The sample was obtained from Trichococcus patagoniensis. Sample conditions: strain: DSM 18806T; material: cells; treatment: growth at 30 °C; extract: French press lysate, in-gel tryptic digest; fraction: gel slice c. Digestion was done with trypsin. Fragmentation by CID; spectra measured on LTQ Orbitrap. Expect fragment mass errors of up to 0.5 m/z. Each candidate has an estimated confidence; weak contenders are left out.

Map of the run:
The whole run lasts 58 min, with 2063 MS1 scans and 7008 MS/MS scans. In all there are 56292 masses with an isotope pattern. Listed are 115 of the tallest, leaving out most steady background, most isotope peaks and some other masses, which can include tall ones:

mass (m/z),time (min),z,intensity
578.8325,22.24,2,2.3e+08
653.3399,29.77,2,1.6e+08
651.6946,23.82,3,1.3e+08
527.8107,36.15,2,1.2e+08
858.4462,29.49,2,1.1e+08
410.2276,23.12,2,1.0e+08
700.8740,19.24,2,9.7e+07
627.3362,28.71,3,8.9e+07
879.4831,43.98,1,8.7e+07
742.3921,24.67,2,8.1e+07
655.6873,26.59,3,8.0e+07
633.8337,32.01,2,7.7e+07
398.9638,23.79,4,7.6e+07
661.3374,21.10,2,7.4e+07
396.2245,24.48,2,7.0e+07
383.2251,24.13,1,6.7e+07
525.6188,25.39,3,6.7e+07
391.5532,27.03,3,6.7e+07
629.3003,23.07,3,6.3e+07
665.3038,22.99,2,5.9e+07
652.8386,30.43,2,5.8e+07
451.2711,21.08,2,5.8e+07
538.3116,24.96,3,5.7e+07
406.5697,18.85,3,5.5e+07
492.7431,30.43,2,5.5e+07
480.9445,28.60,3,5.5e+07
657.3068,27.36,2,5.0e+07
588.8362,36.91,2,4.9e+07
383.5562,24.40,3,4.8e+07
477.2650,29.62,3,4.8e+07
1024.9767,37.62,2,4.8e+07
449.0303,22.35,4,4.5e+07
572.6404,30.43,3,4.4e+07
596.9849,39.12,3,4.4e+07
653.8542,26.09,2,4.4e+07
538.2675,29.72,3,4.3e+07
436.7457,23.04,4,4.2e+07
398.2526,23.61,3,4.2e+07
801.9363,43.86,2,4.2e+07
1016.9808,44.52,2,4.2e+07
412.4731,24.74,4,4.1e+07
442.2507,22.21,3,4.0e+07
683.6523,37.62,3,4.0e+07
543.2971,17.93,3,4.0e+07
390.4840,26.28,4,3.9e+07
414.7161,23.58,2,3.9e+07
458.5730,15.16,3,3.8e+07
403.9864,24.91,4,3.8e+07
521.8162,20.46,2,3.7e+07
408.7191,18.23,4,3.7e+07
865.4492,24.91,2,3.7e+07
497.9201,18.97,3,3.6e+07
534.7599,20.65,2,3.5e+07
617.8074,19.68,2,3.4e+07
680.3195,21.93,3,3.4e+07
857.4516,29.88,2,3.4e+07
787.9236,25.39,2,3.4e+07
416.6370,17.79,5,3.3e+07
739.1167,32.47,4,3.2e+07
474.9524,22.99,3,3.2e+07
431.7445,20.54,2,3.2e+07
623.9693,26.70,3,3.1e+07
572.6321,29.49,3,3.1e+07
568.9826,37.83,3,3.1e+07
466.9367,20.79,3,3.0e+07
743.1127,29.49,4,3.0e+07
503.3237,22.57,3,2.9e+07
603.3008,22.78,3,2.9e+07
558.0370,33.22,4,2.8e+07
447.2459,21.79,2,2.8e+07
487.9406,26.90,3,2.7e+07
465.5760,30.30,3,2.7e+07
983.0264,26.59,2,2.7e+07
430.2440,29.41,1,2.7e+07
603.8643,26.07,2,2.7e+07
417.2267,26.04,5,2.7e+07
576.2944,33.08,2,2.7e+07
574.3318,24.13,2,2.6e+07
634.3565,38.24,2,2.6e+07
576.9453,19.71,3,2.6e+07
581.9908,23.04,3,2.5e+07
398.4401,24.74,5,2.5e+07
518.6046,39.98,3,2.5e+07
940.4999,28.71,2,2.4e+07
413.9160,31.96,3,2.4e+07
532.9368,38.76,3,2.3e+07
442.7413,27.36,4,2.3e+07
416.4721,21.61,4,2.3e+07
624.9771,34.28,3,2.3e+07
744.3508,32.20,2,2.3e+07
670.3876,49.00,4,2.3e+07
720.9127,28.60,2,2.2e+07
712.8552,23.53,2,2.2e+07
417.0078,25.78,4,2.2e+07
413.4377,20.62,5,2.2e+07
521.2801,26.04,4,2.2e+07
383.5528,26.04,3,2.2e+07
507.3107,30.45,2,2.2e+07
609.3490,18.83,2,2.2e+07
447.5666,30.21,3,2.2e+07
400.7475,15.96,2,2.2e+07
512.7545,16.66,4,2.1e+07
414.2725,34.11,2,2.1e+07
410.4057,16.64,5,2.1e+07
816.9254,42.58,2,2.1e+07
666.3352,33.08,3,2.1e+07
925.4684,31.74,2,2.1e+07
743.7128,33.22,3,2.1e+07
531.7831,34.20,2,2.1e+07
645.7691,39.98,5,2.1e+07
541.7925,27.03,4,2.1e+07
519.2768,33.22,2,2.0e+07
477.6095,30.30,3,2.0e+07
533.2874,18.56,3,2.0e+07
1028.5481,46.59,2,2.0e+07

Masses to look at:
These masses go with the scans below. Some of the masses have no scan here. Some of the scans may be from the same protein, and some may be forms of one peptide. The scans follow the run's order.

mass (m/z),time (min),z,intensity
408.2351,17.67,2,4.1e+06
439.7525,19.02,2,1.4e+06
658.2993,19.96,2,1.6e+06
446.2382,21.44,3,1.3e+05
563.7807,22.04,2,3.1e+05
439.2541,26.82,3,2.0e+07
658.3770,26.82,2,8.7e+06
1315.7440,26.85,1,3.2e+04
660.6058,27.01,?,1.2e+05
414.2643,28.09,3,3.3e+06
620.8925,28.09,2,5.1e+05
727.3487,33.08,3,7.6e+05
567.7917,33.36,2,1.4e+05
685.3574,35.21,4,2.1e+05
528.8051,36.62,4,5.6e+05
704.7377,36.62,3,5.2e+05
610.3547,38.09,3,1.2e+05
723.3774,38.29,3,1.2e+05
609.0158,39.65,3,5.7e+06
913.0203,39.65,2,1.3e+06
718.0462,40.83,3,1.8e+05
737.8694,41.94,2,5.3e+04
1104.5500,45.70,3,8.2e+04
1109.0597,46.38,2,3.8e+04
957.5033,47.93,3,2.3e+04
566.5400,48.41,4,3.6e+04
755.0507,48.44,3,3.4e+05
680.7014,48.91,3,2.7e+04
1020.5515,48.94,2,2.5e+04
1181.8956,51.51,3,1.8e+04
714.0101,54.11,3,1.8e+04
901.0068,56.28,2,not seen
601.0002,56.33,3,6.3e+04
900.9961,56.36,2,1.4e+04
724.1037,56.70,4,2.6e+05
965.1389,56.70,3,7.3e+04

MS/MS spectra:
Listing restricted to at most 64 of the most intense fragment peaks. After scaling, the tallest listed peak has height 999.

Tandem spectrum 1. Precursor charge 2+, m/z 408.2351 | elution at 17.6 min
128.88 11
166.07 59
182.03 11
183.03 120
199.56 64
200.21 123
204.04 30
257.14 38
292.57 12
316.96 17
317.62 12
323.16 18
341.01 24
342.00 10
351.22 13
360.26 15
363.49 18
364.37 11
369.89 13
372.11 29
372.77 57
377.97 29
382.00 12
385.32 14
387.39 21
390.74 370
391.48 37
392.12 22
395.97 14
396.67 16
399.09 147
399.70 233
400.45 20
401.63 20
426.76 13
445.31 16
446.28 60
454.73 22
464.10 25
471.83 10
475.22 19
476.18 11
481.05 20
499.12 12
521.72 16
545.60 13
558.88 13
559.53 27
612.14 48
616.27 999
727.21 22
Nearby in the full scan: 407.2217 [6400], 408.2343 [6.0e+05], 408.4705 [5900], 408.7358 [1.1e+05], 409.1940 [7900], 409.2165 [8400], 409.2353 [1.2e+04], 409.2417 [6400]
Top hit: AQGLEIGK
Chance of being right: 0.99
Close rivals: none
Source protein: Phosphoglycerate kinase (pgk, A0A2T5IN96)
Annotated peaks: 204.04: y2 +GK, 446.28: y4 +EI, 559.53: y5 +L, 616.27: y6 +G, 372.77: y7²⁺ +Q, 200.21: b2 +AQ, 257.14: b3 +G, 183.03: b2-NH3, 399.09: precursor-H2O²⁺

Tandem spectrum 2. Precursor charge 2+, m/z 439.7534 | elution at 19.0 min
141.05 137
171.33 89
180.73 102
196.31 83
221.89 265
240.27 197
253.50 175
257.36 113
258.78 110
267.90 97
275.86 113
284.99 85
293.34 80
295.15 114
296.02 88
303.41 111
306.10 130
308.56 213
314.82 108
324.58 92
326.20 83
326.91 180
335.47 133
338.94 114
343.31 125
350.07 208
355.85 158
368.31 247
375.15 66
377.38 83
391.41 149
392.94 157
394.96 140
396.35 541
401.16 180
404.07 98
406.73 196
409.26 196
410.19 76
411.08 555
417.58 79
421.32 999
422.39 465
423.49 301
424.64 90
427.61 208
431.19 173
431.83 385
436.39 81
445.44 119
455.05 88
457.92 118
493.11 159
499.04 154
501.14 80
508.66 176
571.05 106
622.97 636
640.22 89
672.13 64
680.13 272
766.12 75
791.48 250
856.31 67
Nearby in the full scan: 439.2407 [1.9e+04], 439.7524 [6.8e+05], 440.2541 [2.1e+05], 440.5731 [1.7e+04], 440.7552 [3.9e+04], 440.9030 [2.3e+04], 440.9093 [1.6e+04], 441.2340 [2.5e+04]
Top hit: no confident match

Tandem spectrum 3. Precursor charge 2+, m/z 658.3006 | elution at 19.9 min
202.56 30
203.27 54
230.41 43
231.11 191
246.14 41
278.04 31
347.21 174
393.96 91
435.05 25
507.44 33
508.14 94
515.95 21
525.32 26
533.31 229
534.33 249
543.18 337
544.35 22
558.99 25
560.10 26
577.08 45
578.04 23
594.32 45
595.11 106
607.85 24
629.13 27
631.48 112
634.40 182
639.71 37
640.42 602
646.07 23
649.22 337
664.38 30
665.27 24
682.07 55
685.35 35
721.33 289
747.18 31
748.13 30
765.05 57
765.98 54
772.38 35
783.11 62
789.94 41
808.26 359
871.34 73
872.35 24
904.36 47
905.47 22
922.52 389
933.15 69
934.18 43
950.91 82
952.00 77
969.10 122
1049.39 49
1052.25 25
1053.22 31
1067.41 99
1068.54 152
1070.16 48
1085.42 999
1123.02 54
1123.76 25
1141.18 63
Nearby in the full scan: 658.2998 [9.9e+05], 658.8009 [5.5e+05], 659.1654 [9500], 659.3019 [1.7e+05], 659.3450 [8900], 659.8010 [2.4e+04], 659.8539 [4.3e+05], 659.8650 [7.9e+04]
Top hit: TEYNSSTWTAR
Chance of being right: 0.99
Close rivals: none
Source protein: LysM domain-containing protein (C8U37_1259, A0A2T5IAV2)
Annotated peaks: 246.14: y2 +AR, 347.21: y3 +T, 533.31: y4 +W, 634.40: y5 +T, 721.33: y6 +S, 808.26: y7 +S, 922.52: y8 +N, 1085.42: y9 +Y, 543.18: y9²⁺, 607.85: y10²⁺ +E, 231.11: b2 +TE, 393.96: b3 +Y, 508.14: b4 +N, 595.11: b5 +S, 682.07: b6 +S, 783.11: b7 +T, 969.10: b8 +W, 904.36: y8-H2O, 1067.41: y9-H2O, 1068.54: y9-NH3, 534.33: y9-H2O²⁺, 577.08: b5-H2O, 1052.25: b9-H2O, 649.22: precursor-H2O²⁺

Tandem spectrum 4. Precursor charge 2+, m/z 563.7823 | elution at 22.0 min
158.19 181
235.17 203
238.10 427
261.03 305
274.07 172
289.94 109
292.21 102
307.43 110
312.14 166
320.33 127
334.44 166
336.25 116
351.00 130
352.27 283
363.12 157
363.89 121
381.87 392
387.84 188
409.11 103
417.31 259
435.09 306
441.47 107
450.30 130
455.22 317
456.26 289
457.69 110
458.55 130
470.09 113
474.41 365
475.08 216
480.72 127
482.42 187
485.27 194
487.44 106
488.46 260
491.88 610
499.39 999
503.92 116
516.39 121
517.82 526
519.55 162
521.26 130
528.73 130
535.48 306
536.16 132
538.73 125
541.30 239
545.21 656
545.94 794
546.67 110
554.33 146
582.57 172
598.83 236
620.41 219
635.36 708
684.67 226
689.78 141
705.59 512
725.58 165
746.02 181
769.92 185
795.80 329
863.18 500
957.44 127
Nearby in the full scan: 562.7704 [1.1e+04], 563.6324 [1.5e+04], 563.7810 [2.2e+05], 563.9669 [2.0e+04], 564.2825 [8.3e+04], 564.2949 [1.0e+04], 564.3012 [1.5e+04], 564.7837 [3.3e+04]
Top hit: no confident match

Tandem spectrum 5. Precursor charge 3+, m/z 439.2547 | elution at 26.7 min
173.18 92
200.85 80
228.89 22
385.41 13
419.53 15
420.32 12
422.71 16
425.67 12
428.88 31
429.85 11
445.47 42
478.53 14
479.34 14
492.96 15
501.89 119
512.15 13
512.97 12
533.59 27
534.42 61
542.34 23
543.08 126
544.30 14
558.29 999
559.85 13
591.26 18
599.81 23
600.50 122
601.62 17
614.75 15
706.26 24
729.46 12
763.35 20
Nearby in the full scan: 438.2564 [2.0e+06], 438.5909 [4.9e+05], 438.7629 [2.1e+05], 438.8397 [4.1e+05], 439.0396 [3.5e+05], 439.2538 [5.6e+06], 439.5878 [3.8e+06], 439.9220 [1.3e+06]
Top hit: SLLEADKVELAK
Chance of being right: 0.90
Close rivals: none
Source protein: Phosphoglycerate kinase (pgk, A0A2T5IN96)
Annotated peaks: 501.89: y9²⁺, 558.29: y10²⁺ +L, 542.34: y5-NH3, 173.18: a2

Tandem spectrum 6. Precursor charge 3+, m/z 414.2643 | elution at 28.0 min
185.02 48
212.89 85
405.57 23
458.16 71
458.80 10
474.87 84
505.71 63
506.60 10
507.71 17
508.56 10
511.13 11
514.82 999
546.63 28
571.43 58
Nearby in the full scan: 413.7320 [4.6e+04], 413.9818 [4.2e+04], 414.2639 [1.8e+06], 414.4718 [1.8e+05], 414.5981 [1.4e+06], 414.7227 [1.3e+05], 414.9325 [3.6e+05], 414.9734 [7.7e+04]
Top hit: VILFSHLGKVK
Chance of being right: 0.90
Close rivals: none
Source protein: Phosphoglycerate kinase (pgk, A0A2T5IN96)
Annotated peaks: 458.16: y8²⁺, 514.82: y9²⁺ +L, 571.43: y10²⁺ +I, 212.89: b2 +VI, 405.57: b7²⁺, 185.02: a2

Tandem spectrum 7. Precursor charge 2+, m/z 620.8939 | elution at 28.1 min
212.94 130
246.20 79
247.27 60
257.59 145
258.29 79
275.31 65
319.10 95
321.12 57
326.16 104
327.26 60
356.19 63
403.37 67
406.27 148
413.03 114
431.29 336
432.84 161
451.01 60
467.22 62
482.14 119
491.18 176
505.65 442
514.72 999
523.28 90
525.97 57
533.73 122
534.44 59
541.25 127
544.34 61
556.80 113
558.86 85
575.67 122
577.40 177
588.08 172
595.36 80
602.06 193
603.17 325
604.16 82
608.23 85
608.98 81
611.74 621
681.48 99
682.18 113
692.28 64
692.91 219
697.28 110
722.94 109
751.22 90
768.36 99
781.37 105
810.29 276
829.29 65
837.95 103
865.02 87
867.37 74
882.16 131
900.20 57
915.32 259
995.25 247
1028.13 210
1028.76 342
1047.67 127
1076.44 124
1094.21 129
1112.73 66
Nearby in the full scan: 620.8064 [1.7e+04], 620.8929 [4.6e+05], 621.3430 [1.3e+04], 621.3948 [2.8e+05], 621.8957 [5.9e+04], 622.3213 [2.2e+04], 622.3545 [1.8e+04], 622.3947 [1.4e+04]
Top hit: VILFSHLGKVK
Chance of being right: 0.99
Close rivals: none
Source protein: Phosphoglycerate kinase (pgk, A0A2T5IN96)
Annotated peaks: 246.20: y2 +VK, 431.29: y4 +GK, 544.34: y5 +L, 681.48: y6 +H, 768.36: y7 +S, 915.32: y8 +F, 1028.76: y9 +L, 514.72: y9²⁺, 212.94: b2 +VI, 326.16: b3 +L, 697.28: b6 +FSH, 810.29: b7 +L, 867.37: b8 +G, 995.25: b9 +K, 356.19: y3-H2O, 413.03: y4-H2O, 751.22: y7-NH3, 505.65: y9-H2O²⁺, 1076.44: b10-H2O, 611.74: precursor-H2O²⁺

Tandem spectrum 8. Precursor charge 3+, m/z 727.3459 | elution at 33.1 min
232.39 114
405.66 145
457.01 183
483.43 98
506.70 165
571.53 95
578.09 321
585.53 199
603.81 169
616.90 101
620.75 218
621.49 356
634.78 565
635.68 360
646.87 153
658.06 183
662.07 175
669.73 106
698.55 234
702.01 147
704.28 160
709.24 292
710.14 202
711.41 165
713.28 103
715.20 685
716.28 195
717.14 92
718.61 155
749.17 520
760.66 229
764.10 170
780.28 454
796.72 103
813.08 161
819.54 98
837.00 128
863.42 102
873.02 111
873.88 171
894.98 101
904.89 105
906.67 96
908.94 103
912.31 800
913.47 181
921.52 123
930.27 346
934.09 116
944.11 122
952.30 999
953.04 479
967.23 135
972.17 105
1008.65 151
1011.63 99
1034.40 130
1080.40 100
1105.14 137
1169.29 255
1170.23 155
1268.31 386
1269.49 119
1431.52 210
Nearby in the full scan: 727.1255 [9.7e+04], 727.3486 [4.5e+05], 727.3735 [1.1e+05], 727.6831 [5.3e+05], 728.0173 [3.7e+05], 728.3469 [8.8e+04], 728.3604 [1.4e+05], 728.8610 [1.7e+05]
Top hit: YLSTLHSFGYVYQNADSSK
Chance of being right: 0.99
Close rivals: none
Source protein: Glycerol operon regulatory protein (C8U37_12139, A0A2T5ICQ7)
Annotated peaks: 749.17: y7, 912.31: y8 +Y, 908.94: y16²⁺, 952.30: y17²⁺ +S, 578.09: b5, 715.20: b6 +H, 1169.29: b10, 585.53: b10²⁺, 1268.31: b11 +V, 634.78: b11²⁺, 1431.52: b12 +Y, 780.28: b13²⁺ +Q, 873.02: b15²⁺ +NA, 930.27: b16²⁺ +D, 913.47: y8 iso1, 1170.23: b10 iso1, 1269.49: b11 iso1

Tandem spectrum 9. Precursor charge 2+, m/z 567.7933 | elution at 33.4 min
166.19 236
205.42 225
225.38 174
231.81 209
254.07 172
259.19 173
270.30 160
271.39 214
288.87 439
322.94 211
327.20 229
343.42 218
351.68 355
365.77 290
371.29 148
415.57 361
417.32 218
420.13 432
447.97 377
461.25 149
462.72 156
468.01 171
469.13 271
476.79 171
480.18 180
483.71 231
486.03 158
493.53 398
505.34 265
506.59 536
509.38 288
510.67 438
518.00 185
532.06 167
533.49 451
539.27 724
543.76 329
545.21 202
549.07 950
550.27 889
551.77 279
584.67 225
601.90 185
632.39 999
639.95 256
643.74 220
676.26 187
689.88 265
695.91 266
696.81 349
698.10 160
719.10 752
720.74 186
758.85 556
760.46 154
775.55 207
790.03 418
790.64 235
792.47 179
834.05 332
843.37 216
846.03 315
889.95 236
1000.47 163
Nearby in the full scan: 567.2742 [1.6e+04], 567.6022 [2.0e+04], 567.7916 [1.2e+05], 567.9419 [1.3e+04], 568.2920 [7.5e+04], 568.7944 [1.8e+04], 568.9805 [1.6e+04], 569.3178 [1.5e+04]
Top hit: MNVASVIMNR
Chance of being right: 0.99
Close rivals: none
Source protein: LysM domain-containing protein (C8U37_1259, A0A2T5IAV2)
Annotated peaks: 288.87: y2 +NR, 420.13: y3 +M, 632.39: y5 +VI, 719.10: y6 +S, 790.03: y7 +A, 601.90: b6, 846.03: b8 +IM, 486.03: b5-NH3, 698.10: b7-NH3

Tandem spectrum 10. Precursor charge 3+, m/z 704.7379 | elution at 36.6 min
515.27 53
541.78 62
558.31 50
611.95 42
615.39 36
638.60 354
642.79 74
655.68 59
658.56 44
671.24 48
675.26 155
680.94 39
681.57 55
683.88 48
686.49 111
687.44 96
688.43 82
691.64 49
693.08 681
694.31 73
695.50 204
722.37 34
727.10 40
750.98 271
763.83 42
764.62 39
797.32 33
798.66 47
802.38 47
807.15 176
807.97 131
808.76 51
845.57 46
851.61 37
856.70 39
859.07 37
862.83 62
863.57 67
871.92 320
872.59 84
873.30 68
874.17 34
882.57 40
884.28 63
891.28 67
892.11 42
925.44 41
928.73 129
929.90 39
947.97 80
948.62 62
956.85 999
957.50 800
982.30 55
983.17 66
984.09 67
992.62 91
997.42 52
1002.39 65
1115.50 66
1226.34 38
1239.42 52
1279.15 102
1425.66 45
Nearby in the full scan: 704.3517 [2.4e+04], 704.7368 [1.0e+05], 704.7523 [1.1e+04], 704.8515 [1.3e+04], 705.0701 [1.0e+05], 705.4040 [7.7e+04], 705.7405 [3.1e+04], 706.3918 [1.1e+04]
Top hit: AQGLEIGKSLLEADKVELAK
Chance of being right: 0.99
Close rivals: none
Source protein: Phosphoglycerate kinase (pgk, A0A2T5IN96)
Annotated peaks: 802.38: y7, 1115.50: y10 +LEA, 558.31: y10²⁺, 658.56: y12²⁺ +SL, 750.98: y14²⁺ +GK, 871.92: y16²⁺ +EI, 928.73: y17²⁺ +L, 956.85: y18²⁺ +G, 638.60: y18³⁺, 797.32: b8, 997.42: b10 +SL, 1425.66: b14, 675.26: y19-H2O³⁺

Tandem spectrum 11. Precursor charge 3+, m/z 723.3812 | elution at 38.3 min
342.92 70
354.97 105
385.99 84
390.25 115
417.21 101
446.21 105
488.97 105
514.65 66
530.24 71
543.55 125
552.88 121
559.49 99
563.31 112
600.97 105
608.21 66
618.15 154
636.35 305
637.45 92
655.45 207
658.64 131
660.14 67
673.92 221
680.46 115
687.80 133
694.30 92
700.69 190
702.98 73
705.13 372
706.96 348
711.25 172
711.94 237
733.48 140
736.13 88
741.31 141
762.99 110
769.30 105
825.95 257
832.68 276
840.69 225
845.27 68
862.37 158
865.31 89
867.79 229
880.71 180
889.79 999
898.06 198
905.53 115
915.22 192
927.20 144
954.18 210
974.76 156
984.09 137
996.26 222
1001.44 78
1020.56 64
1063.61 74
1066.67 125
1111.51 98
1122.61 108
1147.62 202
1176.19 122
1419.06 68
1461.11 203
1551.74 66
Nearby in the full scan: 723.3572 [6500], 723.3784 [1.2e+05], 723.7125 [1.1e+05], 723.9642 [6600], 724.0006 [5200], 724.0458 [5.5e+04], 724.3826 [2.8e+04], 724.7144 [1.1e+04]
Top hit: GFIKPGLTTM[Oxidation]EINNFVQSR
Chance of being right: 0.90
Close rivals: none
Source protein: Methionine aminopeptidase (map, A0A2T5IQC2)
Annotated peaks: 390.25: y3 +QSR, 636.35: y5 +FV, 862.37: y15²⁺, 655.45: y17³⁺ +IK, 446.21: b4, 840.69: b15²⁺, 889.79: b16²⁺ +V, 954.18: b17²⁺ +Q, 1551.74: y13-NH3, 637.45: y5 iso1

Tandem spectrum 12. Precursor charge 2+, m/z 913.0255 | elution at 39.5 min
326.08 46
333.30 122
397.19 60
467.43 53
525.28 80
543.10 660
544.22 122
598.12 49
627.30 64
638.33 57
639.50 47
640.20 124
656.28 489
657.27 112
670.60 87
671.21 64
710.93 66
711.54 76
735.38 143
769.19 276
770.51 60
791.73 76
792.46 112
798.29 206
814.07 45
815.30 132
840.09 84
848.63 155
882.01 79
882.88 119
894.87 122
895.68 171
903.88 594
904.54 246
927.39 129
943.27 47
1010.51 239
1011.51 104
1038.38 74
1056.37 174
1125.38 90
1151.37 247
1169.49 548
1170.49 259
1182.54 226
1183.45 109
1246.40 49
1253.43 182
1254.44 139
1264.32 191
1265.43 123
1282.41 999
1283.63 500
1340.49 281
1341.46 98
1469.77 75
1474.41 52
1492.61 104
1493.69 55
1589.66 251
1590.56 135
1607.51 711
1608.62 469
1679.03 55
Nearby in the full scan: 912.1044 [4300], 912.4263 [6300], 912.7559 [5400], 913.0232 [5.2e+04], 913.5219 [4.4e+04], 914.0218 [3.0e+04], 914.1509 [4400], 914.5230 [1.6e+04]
Top hit: ELLESAGDKLILPIDAK
Chance of being right: 0.99
Close rivals: none
Source protein: Phosphoglycerate kinase (pgk, A0A2T5IN96)
Annotated peaks: 543.10: y5, 656.28: y6 +L, 769.19: y7 +I, 1010.51: y9 +KL, 1125.38: y10 +D, 1182.54: y11 +G, 1253.43: y12 +A, 627.30: y12²⁺, 1340.49: y13 +S, 670.60: y13²⁺, 1469.77: y14 +E, 735.38: y14²⁺, 791.73: y15²⁺ +L, 848.63: y16²⁺ +L, 815.30: b8, 943.27: b9 +K, 1056.37: b10 +L, 1169.49: b11 +I, 1282.41: b12 +L, 1492.61: b14 +PI, 1607.51: b15 +D, 638.33: y6-H2O, 1038.38: b10-H2O, 1151.37: b11-H2O, 1589.66: b15-H2O, 903.88: precursor-H2O²⁺, 544.22: y5 iso1, 657.27: y6 iso1, 1011.51: y9 iso1, 1170.49: b11 iso1, 1183.45: y11 iso1, 1254.44: y12 iso1, 1341.46: y13 iso1, 1493.69: b14 iso1, 1590.56: b15-H2O iso1, 1608.62: b15 iso1

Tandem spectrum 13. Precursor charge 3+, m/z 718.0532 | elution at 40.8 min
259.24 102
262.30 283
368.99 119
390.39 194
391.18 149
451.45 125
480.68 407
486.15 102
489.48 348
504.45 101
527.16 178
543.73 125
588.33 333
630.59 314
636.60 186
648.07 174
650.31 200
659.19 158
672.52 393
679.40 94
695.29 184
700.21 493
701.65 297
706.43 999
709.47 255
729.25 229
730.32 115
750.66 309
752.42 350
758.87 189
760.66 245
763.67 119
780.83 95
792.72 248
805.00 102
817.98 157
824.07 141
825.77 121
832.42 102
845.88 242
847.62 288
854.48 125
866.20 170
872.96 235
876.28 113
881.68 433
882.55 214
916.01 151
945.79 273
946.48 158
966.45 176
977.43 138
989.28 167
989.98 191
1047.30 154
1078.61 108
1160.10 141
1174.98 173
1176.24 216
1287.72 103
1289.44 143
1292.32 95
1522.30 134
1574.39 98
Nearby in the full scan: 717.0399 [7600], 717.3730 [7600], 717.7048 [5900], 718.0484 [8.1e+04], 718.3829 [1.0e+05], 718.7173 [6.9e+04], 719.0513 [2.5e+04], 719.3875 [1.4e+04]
Against scan 11, this peptide measures about 15.98 Da lighter. The peaks in common include that scan's y3 and y5. Moved by the same mass, divided by the ion's charge: scan 11's b17²⁺ to 946.48, y17³⁺ to 650.31.
Top hit: GFIKPGLTTMEINNFVQSR
Chance of being right: 0.90
Close rivals: none
Source protein: Methionine aminopeptidase (map, A0A2T5IQC2)
Annotated peaks: 262.30: y2 +SR, 390.39: y3 +Q, 489.48: y4 +V, 636.60: y5 +F, 750.66: y6 +N, 977.43: y8 +IN, 650.31: y17³⁺, 588.33: b11²⁺, 946.48: b17²⁺, 989.98: b18²⁺ +S, 847.62: y7-NH3

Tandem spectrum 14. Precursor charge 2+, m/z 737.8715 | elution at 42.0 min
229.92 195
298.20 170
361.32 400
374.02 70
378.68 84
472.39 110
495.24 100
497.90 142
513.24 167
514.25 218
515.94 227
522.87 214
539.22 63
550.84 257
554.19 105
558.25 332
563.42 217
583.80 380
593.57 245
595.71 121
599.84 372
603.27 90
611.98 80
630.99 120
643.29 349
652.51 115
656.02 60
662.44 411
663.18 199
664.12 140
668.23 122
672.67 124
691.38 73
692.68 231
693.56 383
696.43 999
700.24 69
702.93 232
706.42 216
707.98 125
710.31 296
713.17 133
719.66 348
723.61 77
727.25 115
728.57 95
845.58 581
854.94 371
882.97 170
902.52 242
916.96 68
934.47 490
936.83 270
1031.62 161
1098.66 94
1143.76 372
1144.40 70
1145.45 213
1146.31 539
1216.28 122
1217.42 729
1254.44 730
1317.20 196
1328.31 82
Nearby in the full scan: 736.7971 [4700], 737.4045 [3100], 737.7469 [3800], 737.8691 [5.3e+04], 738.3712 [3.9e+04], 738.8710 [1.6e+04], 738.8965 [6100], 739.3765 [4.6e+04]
Top hit: AWADWDATNLIAK
Chance of being right: 0.99
Close rivals: none
Source protein: S-formylglutathione hydrolase (C8U37_10427, A0A2T5INM6)
Annotated peaks: 558.25: y5, 845.58: y8 +DAT, 1031.62: y9 +W, 1146.31: y10 +D, 1217.42: y11 +A, 1144.40: b10, 1328.31: b12 +IA, 611.98: b5-H2O, 727.25: b6-H2O, 229.92: a2, 728.57: precursor-H2O²⁺

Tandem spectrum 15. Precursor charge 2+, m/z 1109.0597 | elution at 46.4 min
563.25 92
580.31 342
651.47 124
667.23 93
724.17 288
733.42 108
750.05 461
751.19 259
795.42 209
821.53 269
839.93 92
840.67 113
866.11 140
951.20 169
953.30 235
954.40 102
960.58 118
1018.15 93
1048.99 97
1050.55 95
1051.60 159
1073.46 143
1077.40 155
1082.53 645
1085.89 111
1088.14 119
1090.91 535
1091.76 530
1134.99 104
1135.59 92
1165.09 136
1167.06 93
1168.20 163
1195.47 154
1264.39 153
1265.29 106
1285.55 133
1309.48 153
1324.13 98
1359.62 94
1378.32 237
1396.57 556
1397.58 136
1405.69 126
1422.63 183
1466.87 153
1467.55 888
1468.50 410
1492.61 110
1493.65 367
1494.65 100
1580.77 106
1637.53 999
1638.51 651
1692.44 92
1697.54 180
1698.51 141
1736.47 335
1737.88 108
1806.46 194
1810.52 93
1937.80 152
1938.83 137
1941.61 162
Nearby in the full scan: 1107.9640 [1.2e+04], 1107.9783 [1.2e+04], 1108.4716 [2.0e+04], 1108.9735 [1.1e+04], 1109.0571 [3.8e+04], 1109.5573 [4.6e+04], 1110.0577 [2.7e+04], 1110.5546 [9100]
Top hit: AHASNVGIASNLESAAGFLMEK
Chance of being right: 0.99
Close rivals: none
Source protein: Phosphoglycerate kinase (pgk, A0A2T5IN96)
Annotated peaks: 667.23: y5, 724.17: y6 +G, 795.42: y7 +A, 866.11: y8 +A, 953.30: y9 +S, 1082.53: y10 +E, 1195.47: y11 +L, 1309.48: y12 +N, 1396.57: y13 +S, 1467.55: y14 +A, 1580.77: y15 +I, 1637.53: y16 +G, 1736.47: y17 +V, 1937.80: y19 +SN, 1073.46: y21²⁺ +HA, 580.31: b6, 750.05: b8 +GI, 1135.59: b12, 1264.39: b13 +E, 1422.63: b15 +SA, 1493.65: b16 +A, 1697.54: b18 +GF, 1941.61: b20 +LM, 563.25: b6-NH3, 751.19: b8 iso1, 954.40: y9 iso1, 1265.29: b13 iso1, 1397.58: y13 iso1, 1468.50: y14 iso1, 1494.65: b16 iso1, 1638.51: y16 iso1, 1698.51: b18 iso1, 1938.83: y19 iso1

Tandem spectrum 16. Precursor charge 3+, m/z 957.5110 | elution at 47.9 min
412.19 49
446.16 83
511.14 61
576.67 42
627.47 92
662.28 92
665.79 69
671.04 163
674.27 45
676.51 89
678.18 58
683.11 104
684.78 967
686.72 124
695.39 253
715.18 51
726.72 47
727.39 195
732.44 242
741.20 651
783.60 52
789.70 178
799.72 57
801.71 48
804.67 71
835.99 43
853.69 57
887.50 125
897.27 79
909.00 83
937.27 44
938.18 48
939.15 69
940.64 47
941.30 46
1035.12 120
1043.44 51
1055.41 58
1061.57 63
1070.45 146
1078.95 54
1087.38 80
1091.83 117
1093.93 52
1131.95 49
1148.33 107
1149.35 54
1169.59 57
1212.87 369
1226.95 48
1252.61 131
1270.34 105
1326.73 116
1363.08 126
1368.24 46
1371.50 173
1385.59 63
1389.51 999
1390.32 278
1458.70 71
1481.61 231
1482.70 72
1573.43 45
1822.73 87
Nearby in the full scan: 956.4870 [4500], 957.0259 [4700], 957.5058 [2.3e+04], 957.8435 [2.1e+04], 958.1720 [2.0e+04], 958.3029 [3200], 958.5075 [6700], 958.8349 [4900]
Top hit: DGAITNDNRIVQALPTINYLIENNAK
Chance of being right: 0.99
Close rivals: none
Source protein: Phosphoglycerate kinase (pgk, A0A2T5IN96)
Annotated peaks: 446.16: y4, 1389.51: y12, 695.39: y12²⁺, 1070.45: b10, 1169.59: b11 +V, 684.78: b13²⁺ +QA, 1481.61: b14 +L, 741.20: b14²⁺, 789.70: b15²⁺ +P, 1091.83: b20²⁺, 1148.33: b21²⁺ +I, 1212.87: b22²⁺ +E, 1270.34: b23²⁺ +N, 1363.08: b25²⁺ +NA, 1371.50: y12-H2O, 732.44: b14-H2O²⁺, 1035.12: b19²⁺ or y18²⁺, 1390.32: y12 iso1, 1482.70: b14 iso1

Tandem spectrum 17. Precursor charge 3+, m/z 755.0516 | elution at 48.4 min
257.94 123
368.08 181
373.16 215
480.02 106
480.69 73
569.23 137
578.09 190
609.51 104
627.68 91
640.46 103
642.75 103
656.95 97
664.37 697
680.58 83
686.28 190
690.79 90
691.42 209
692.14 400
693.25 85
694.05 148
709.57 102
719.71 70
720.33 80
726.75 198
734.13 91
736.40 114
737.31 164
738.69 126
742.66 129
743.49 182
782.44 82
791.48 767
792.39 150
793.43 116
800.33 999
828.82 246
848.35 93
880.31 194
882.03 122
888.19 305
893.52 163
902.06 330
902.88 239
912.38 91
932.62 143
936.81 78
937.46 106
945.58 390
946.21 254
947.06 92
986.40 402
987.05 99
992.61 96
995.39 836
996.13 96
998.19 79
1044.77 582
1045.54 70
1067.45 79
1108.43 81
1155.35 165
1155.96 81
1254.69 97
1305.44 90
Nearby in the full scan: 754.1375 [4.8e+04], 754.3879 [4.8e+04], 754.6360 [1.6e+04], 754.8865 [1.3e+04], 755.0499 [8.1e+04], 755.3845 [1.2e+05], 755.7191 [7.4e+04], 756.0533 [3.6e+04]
Top hit: VGDIGHAIQTYVESEGFSVVR
Chance of being right: 0.99
Close rivals: none
Source protein: Methionine aminopeptidase (map, A0A2T5IQC2)
Annotated peaks: 373.16: y3 +VVR, 664.37: y6 +GFS, 880.31: y8 +SE, 1108.43: y10 +VE, 992.61: b10, 1155.35: b11 +Y, 578.09: b11²⁺, 1254.69: b12 +V, 692.14: b13²⁺ +E, 800.33: b15²⁺ +SE, 828.82: b16²⁺ +G, 902.06: b17²⁺ +F, 945.58: b18²⁺ +S, 995.39: b19²⁺ +V, 1044.77: b20²⁺ +V, 569.23: b11-H2O²⁺, 726.75: b14-H2O²⁺, 791.48: b15-H2O²⁺, 893.52: b17-H2O²⁺, 936.81: b18-H2O²⁺, 986.40: b19-H2O²⁺

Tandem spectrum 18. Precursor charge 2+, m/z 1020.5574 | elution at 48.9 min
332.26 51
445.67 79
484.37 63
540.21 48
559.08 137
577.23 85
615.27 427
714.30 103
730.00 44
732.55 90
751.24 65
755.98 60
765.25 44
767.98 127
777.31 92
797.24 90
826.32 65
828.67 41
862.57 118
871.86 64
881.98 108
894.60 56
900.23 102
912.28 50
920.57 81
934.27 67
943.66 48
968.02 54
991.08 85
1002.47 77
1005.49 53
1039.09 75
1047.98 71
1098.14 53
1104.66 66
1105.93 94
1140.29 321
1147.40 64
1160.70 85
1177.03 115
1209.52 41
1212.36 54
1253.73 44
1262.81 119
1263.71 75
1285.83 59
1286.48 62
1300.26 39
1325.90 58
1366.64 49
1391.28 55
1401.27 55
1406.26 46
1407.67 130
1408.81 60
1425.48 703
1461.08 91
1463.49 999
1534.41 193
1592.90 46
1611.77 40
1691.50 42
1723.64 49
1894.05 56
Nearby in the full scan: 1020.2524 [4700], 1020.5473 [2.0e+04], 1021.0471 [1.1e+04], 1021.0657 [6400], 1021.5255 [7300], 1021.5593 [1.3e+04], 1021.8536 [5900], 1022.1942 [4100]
Top hit: SISAFAPILNPTNVPWGQK
Chance of being right: 0.99
Close rivals: none
Source protein: S-formylglutathione hydrolase (C8U37_10427, A0A2T5INM6)
Annotated peaks: 615.27: y5, 714.30: y6 +V, 1140.29: y10, 1366.64: y12 +IL, 1463.49: y13 +P, 732.55: y13²⁺, 1534.41: y14 +A, 767.98: y14²⁺, 920.57: y17²⁺ +SAF, 577.23: b6, 900.23: b9 +PIL, 1212.36: b12 +NPT, 1425.48: b14 +NV, 912.28: y8-NH3, 559.08: b6-H2O, 1407.67: b14-H2O, 1691.50: b16-NH3, 1408.81: b14-H2O iso1

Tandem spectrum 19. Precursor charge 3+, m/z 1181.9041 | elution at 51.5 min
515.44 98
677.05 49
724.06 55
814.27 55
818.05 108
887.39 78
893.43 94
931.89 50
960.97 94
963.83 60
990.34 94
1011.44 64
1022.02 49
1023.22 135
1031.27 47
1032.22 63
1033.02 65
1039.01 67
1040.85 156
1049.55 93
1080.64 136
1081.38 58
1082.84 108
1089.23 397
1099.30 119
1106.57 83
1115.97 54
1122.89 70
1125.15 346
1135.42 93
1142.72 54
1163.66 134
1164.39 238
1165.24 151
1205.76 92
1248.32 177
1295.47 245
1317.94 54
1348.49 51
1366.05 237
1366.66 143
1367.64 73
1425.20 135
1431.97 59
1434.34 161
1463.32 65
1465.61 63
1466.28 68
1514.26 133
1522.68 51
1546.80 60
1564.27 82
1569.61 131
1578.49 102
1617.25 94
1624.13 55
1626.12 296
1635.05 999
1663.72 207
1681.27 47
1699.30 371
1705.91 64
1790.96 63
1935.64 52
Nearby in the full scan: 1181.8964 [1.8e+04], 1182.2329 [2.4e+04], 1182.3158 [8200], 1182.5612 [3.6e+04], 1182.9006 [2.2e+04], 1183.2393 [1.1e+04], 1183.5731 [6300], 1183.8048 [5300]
Top hit: TLTTSEALFKELETVQETGVAMDNEEC[Carbamidomethyl]EIGAK
Chance of being right: 0.99
Close rivals: none
Source protein: Glycerol operon regulatory protein (C8U37_12139, A0A2T5ICQ7)
Annotated peaks: 1049.55: y9, 1164.39: y10 +D, 1295.47: y11 +M, 1366.66: y12 +A, 1465.61: y13 +V, 1522.68: y14 +G, 990.34: y18²⁺, 1040.85: y19²⁺ +T, 1564.27: y28²⁺, 960.97: b17²⁺, 1011.44: b18²⁺ +T, 1089.23: b20²⁺ +GV, 1125.15: b21²⁺ +A, 1248.32: b23²⁺ +MD, 1434.34: b26²⁺ +NEE, 1514.26: b27²⁺ +C[Carbamidomethyl], 1578.49: b28²⁺ +E, 1635.05: b29²⁺ +I, 1699.30: b31²⁺ +GA, 1348.49: y12-H2O, 931.89: y17-H2O²⁺, 1546.80: b14-H2O, 887.39: b16-H2O²⁺, 1080.64: b20-H2O²⁺, 1115.97: b21-H2O²⁺, 1425.20: b26-H2O²⁺, 1569.61: b28-H2O²⁺, 1626.12: b29-H2O²⁺, 1663.72: b30²⁺ or b15, 1165.24: y10 iso1, 1367.64: y12 iso1

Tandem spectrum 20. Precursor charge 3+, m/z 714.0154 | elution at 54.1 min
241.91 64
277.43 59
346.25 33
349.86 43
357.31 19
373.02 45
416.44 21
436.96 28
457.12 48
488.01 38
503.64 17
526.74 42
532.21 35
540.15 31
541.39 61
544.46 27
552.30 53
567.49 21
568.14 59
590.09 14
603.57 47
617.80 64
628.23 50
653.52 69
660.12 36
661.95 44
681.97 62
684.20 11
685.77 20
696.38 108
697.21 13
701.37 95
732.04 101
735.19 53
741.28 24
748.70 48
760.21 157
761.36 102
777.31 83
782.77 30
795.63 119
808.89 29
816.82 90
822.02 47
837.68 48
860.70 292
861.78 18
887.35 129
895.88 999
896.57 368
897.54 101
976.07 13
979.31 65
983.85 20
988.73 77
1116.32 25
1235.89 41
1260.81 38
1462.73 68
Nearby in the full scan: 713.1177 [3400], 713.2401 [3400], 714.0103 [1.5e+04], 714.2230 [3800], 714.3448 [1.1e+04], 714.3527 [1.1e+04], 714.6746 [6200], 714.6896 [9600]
Top hit: YWASLGDLFVNDAFGTAHR
Chance of being right: 0.99
Close rivals: none
Source protein: Phosphoglycerate kinase (pgk, A0A2T5IN96)
Annotated peaks: 541.39: y5, 988.73: y9, 544.46: y10²⁺ +V, 617.80: y11²⁺ +F, 1462.73: y13 +DL, 732.04: y13²⁺, 760.21: y14²⁺ +G, 816.82: y15²⁺ +L, 860.70: y16²⁺ +S, 895.88: y17²⁺ +A, 983.85: b18²⁺, 887.35: y17-H2O²⁺ or y17-NH3²⁺

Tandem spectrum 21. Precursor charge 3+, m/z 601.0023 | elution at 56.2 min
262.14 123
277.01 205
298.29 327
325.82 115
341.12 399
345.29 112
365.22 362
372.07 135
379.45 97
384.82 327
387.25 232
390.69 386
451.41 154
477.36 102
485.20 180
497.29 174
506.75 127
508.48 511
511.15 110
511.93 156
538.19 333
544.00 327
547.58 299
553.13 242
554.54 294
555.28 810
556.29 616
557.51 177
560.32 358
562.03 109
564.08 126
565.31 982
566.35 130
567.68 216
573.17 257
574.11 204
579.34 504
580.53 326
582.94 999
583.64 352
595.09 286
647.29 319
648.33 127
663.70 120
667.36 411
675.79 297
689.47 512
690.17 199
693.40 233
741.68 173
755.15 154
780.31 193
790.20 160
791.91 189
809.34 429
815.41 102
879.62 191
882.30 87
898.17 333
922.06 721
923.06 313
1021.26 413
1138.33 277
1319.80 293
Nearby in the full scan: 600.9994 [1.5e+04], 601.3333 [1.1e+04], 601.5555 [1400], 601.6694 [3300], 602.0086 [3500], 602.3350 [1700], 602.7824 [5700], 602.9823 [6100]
Top hit: VLQIIELLVSQGGEM[Oxidation]R
Chance of being right: 0.99
Close rivals: none
Source protein: Glycerol operon regulatory protein (C8U37_12139, A0A2T5ICQ7)
Annotated peaks: 451.41: y3 +EM[Oxidation]R, 508.48: y4 +G, 565.31: y5 +G, 693.40: y6 +Q, 780.31: y7 +S, 390.69: y7²⁺, 553.13: y10²⁺ +LLV, 341.12: b3 +VLQ, 809.34: b7, 555.28: b10²⁺ +LVS, 647.29: b12²⁺ +QG, 675.79: b13²⁺ +G, 595.09: precursor-H2O³⁺, 566.35: y5 iso1

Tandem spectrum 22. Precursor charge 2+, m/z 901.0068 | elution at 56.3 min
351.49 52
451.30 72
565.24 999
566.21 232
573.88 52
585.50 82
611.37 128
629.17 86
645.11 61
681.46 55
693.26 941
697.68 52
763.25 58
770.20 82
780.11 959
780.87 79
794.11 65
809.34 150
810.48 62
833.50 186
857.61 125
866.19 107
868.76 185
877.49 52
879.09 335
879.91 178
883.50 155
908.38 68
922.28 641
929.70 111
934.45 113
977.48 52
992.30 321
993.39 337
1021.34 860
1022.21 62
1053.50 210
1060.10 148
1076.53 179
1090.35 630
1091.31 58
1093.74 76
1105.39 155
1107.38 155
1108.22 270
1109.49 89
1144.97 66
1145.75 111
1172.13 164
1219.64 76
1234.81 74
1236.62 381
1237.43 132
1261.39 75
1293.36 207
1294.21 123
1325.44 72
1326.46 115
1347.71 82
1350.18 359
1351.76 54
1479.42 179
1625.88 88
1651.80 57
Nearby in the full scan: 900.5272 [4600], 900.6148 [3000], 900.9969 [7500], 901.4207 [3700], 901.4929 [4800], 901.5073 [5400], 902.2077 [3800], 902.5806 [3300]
The same neutral mass as scan 21, at another charge and at about the same time. Shared peaks include that scan's b7, y5, y6 and y7.
Top hit: VLQIIELLVSQGGEM[Oxidation]R
Chance of being right: 0.99
Close rivals: none
Source protein: Glycerol operon regulatory protein (C8U37_12139, A0A2T5ICQ7)
Annotated peaks: 565.24: y5, 693.26: y6 +Q, 780.11: y7 +S, 879.09: y8 +V, 992.30: y9 +L, 1105.39: y10 +L, 1347.71: y12 +IE, 809.34: b7, 922.28: b8 +L, 1021.34: b9 +V, 1236.62: b11 +SQ, 1293.36: b12 +G, 1479.42: b14 +GE, 763.25: y7-NH3, 1090.35: b10-H2O, 1219.64: b11-NH3, 566.21: y5 iso1, 810.48: b7 iso1, 879.91: y8 iso1, 1022.21: b9 iso1, 1091.31: b10-H2O iso1, 1237.43: b11 iso1, 1294.21: b12 iso1

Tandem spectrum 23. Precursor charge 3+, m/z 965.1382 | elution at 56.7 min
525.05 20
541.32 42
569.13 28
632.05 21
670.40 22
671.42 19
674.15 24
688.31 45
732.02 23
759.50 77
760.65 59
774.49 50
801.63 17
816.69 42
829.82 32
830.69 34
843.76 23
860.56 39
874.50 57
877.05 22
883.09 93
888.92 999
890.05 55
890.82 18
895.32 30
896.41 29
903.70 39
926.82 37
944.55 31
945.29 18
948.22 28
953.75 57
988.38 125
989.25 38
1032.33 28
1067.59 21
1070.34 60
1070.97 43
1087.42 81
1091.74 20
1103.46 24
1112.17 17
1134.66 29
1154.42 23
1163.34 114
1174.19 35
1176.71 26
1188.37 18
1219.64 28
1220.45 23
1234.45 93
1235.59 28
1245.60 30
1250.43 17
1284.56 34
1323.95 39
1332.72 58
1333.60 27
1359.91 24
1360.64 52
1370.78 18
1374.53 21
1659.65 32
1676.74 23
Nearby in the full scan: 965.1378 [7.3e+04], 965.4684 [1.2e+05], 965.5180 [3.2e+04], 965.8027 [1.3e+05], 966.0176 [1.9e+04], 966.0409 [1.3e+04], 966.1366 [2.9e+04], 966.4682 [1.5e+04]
Relative to scan 20, the neutral mass is about 753.37 Da heavier. Shared peaks include that scan's y5, y9, y13²⁺ and y16²⁺.
Top hit: NDPELGKYWASLGDLFVNDAFGTAHR
Chance of being right: 0.99
Close rivals: none
Source protein: Phosphoglycerate kinase (pgk, A0A2T5IN96)
Annotated peaks: 541.32: y5, 688.31: y6 +F, 759.50: y7 +A, 874.50: y8 +D, 988.38: y9 +N, 1087.42: y10 +V, 1234.45: y11 +F, 732.02: y13²⁺ +DL, 860.56: y16²⁺ +SLG, 1134.66: y20²⁺, 1163.34: y21²⁺ +G, 1219.64: y22²⁺ +L, 1332.72: y24²⁺ +PE, 888.92: y24³⁺, 569.13: b5, 1374.53: b12, 1659.65: b15 +GDL, 883.09: y24-H2O³⁺ or y24-NH3³⁺, 989.25: y9 iso1, 1235.59: y11 iso1

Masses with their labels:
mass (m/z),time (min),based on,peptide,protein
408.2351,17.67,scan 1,AQGLEIGK,pgk
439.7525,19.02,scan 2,unknown,-
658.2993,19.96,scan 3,TEYNSSTWTAR,LysM domain-containing protein (A0A2T5IAV2)
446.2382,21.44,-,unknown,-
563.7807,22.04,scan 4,unknown,-
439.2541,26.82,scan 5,SLLEADKVELAK,pgk
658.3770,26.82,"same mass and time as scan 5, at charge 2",SLLEADKVELAK,pgk
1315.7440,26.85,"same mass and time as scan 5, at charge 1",SLLEADKVELAK,pgk
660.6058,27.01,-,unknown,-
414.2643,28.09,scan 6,VILFSHLGKVK,pgk
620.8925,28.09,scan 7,VILFSHLGKVK,pgk
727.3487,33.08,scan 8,YLSTLHSFGYVYQNADSSK,Glycerol operon regulatory protein (A0A2T5ICQ7)
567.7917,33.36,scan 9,MNVASVIMNR,LysM domain-containing protein (A0A2T5IAV2)
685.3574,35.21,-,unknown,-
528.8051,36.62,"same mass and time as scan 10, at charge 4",AQGLEIGKSLLEADKVELAK,pgk
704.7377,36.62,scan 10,AQGLEIGKSLLEADKVELAK,pgk
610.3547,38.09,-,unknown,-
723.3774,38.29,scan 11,GFIKPGLTTM[Oxidation]EINNFVQSR,map
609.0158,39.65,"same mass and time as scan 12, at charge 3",ELLESAGDKLILPIDAK,pgk
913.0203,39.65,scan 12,ELLESAGDKLILPIDAK,pgk
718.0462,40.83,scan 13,GFIKPGLTTMEINNFVQSR,map
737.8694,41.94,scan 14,AWADWDATNLIAK,S-formylglutathione hydrolase (A0A2T5INM6)
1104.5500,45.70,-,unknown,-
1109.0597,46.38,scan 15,AHASNVGIASNLESAAGFLMEK,pgk
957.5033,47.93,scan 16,DGAITNDNRIVQALPTINYLIENNAK,pgk
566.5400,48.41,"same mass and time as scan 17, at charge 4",VGDIGHAIQTYVESEGFSVVR,map
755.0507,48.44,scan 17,VGDIGHAIQTYVESEGFSVVR,map
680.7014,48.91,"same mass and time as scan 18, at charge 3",SISAFAPILNPTNVPWGQK,S-formylglutathione hydrolase (A0A2T5INM6)
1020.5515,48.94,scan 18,SISAFAPILNPTNVPWGQK,S-formylglutathione hydrolase (A0A2T5INM6)
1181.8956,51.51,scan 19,TLTTSEALFKELETVQETGVAMDNEEC[Carbamidomethyl]EIGAK,Glycerol operon regulatory protein (A0A2T5ICQ7)
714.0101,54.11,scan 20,YWASLGDLFVNDAFGTAHR,pgk
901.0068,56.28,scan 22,VLQIIELLVSQGGEM[Oxidation]R,Glycerol operon regulatory protein (A0A2T5ICQ7)
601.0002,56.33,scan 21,VLQIIELLVSQGGEM[Oxidation]R,Glycerol operon regulatory protein (A0A2T5ICQ7)
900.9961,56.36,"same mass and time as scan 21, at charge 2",VLQIIELLVSQGGEM[Oxidation]R,Glycerol operon regulatory protein (A0A2T5ICQ7)
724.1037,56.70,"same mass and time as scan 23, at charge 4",NDPELGKYWASLGDLFVNDAFGTAHR,pgk
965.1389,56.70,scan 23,NDPELGKYWASLGDLFVNDAFGTAHR,pgk

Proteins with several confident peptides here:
- Scans 1, 5, 6, 7, 10, 12, 15, 16, 20 and 23: 9 peptides of Phosphoglycerate kinase (pgk, A0A2T5IN96). These scans cover residues 28-64, 131-178 and 233-269 of its 396 residues.
- Scans 3 and 9: 2 peptides of LysM domain-containing protein (C8U37_1259, A0A2T5IAV2). These scans cover residues 32-42 and 197-206 of its 275 residues.
- Scans 8, 19, 21 and 22: 3 peptides of Glycerol operon regulatory protein (C8U37_12139, A0A2T5ICQ7). These scans cover residues 15-30, 48-66 and 174-205 of its 258 residues.
- Scans 11, 13 and 17: 2 peptides of Methionine aminopeptidase (map, A0A2T5IQC2). These scans cover residues 29-47 and 143-163 of its 249 residues.
- Scans 14 and 18: 2 peptides of S-formylglutathione hydrolase (C8U37_10427, A0A2T5INM6). These scans cover residues 167-185 and 197-209 of its 276 residues.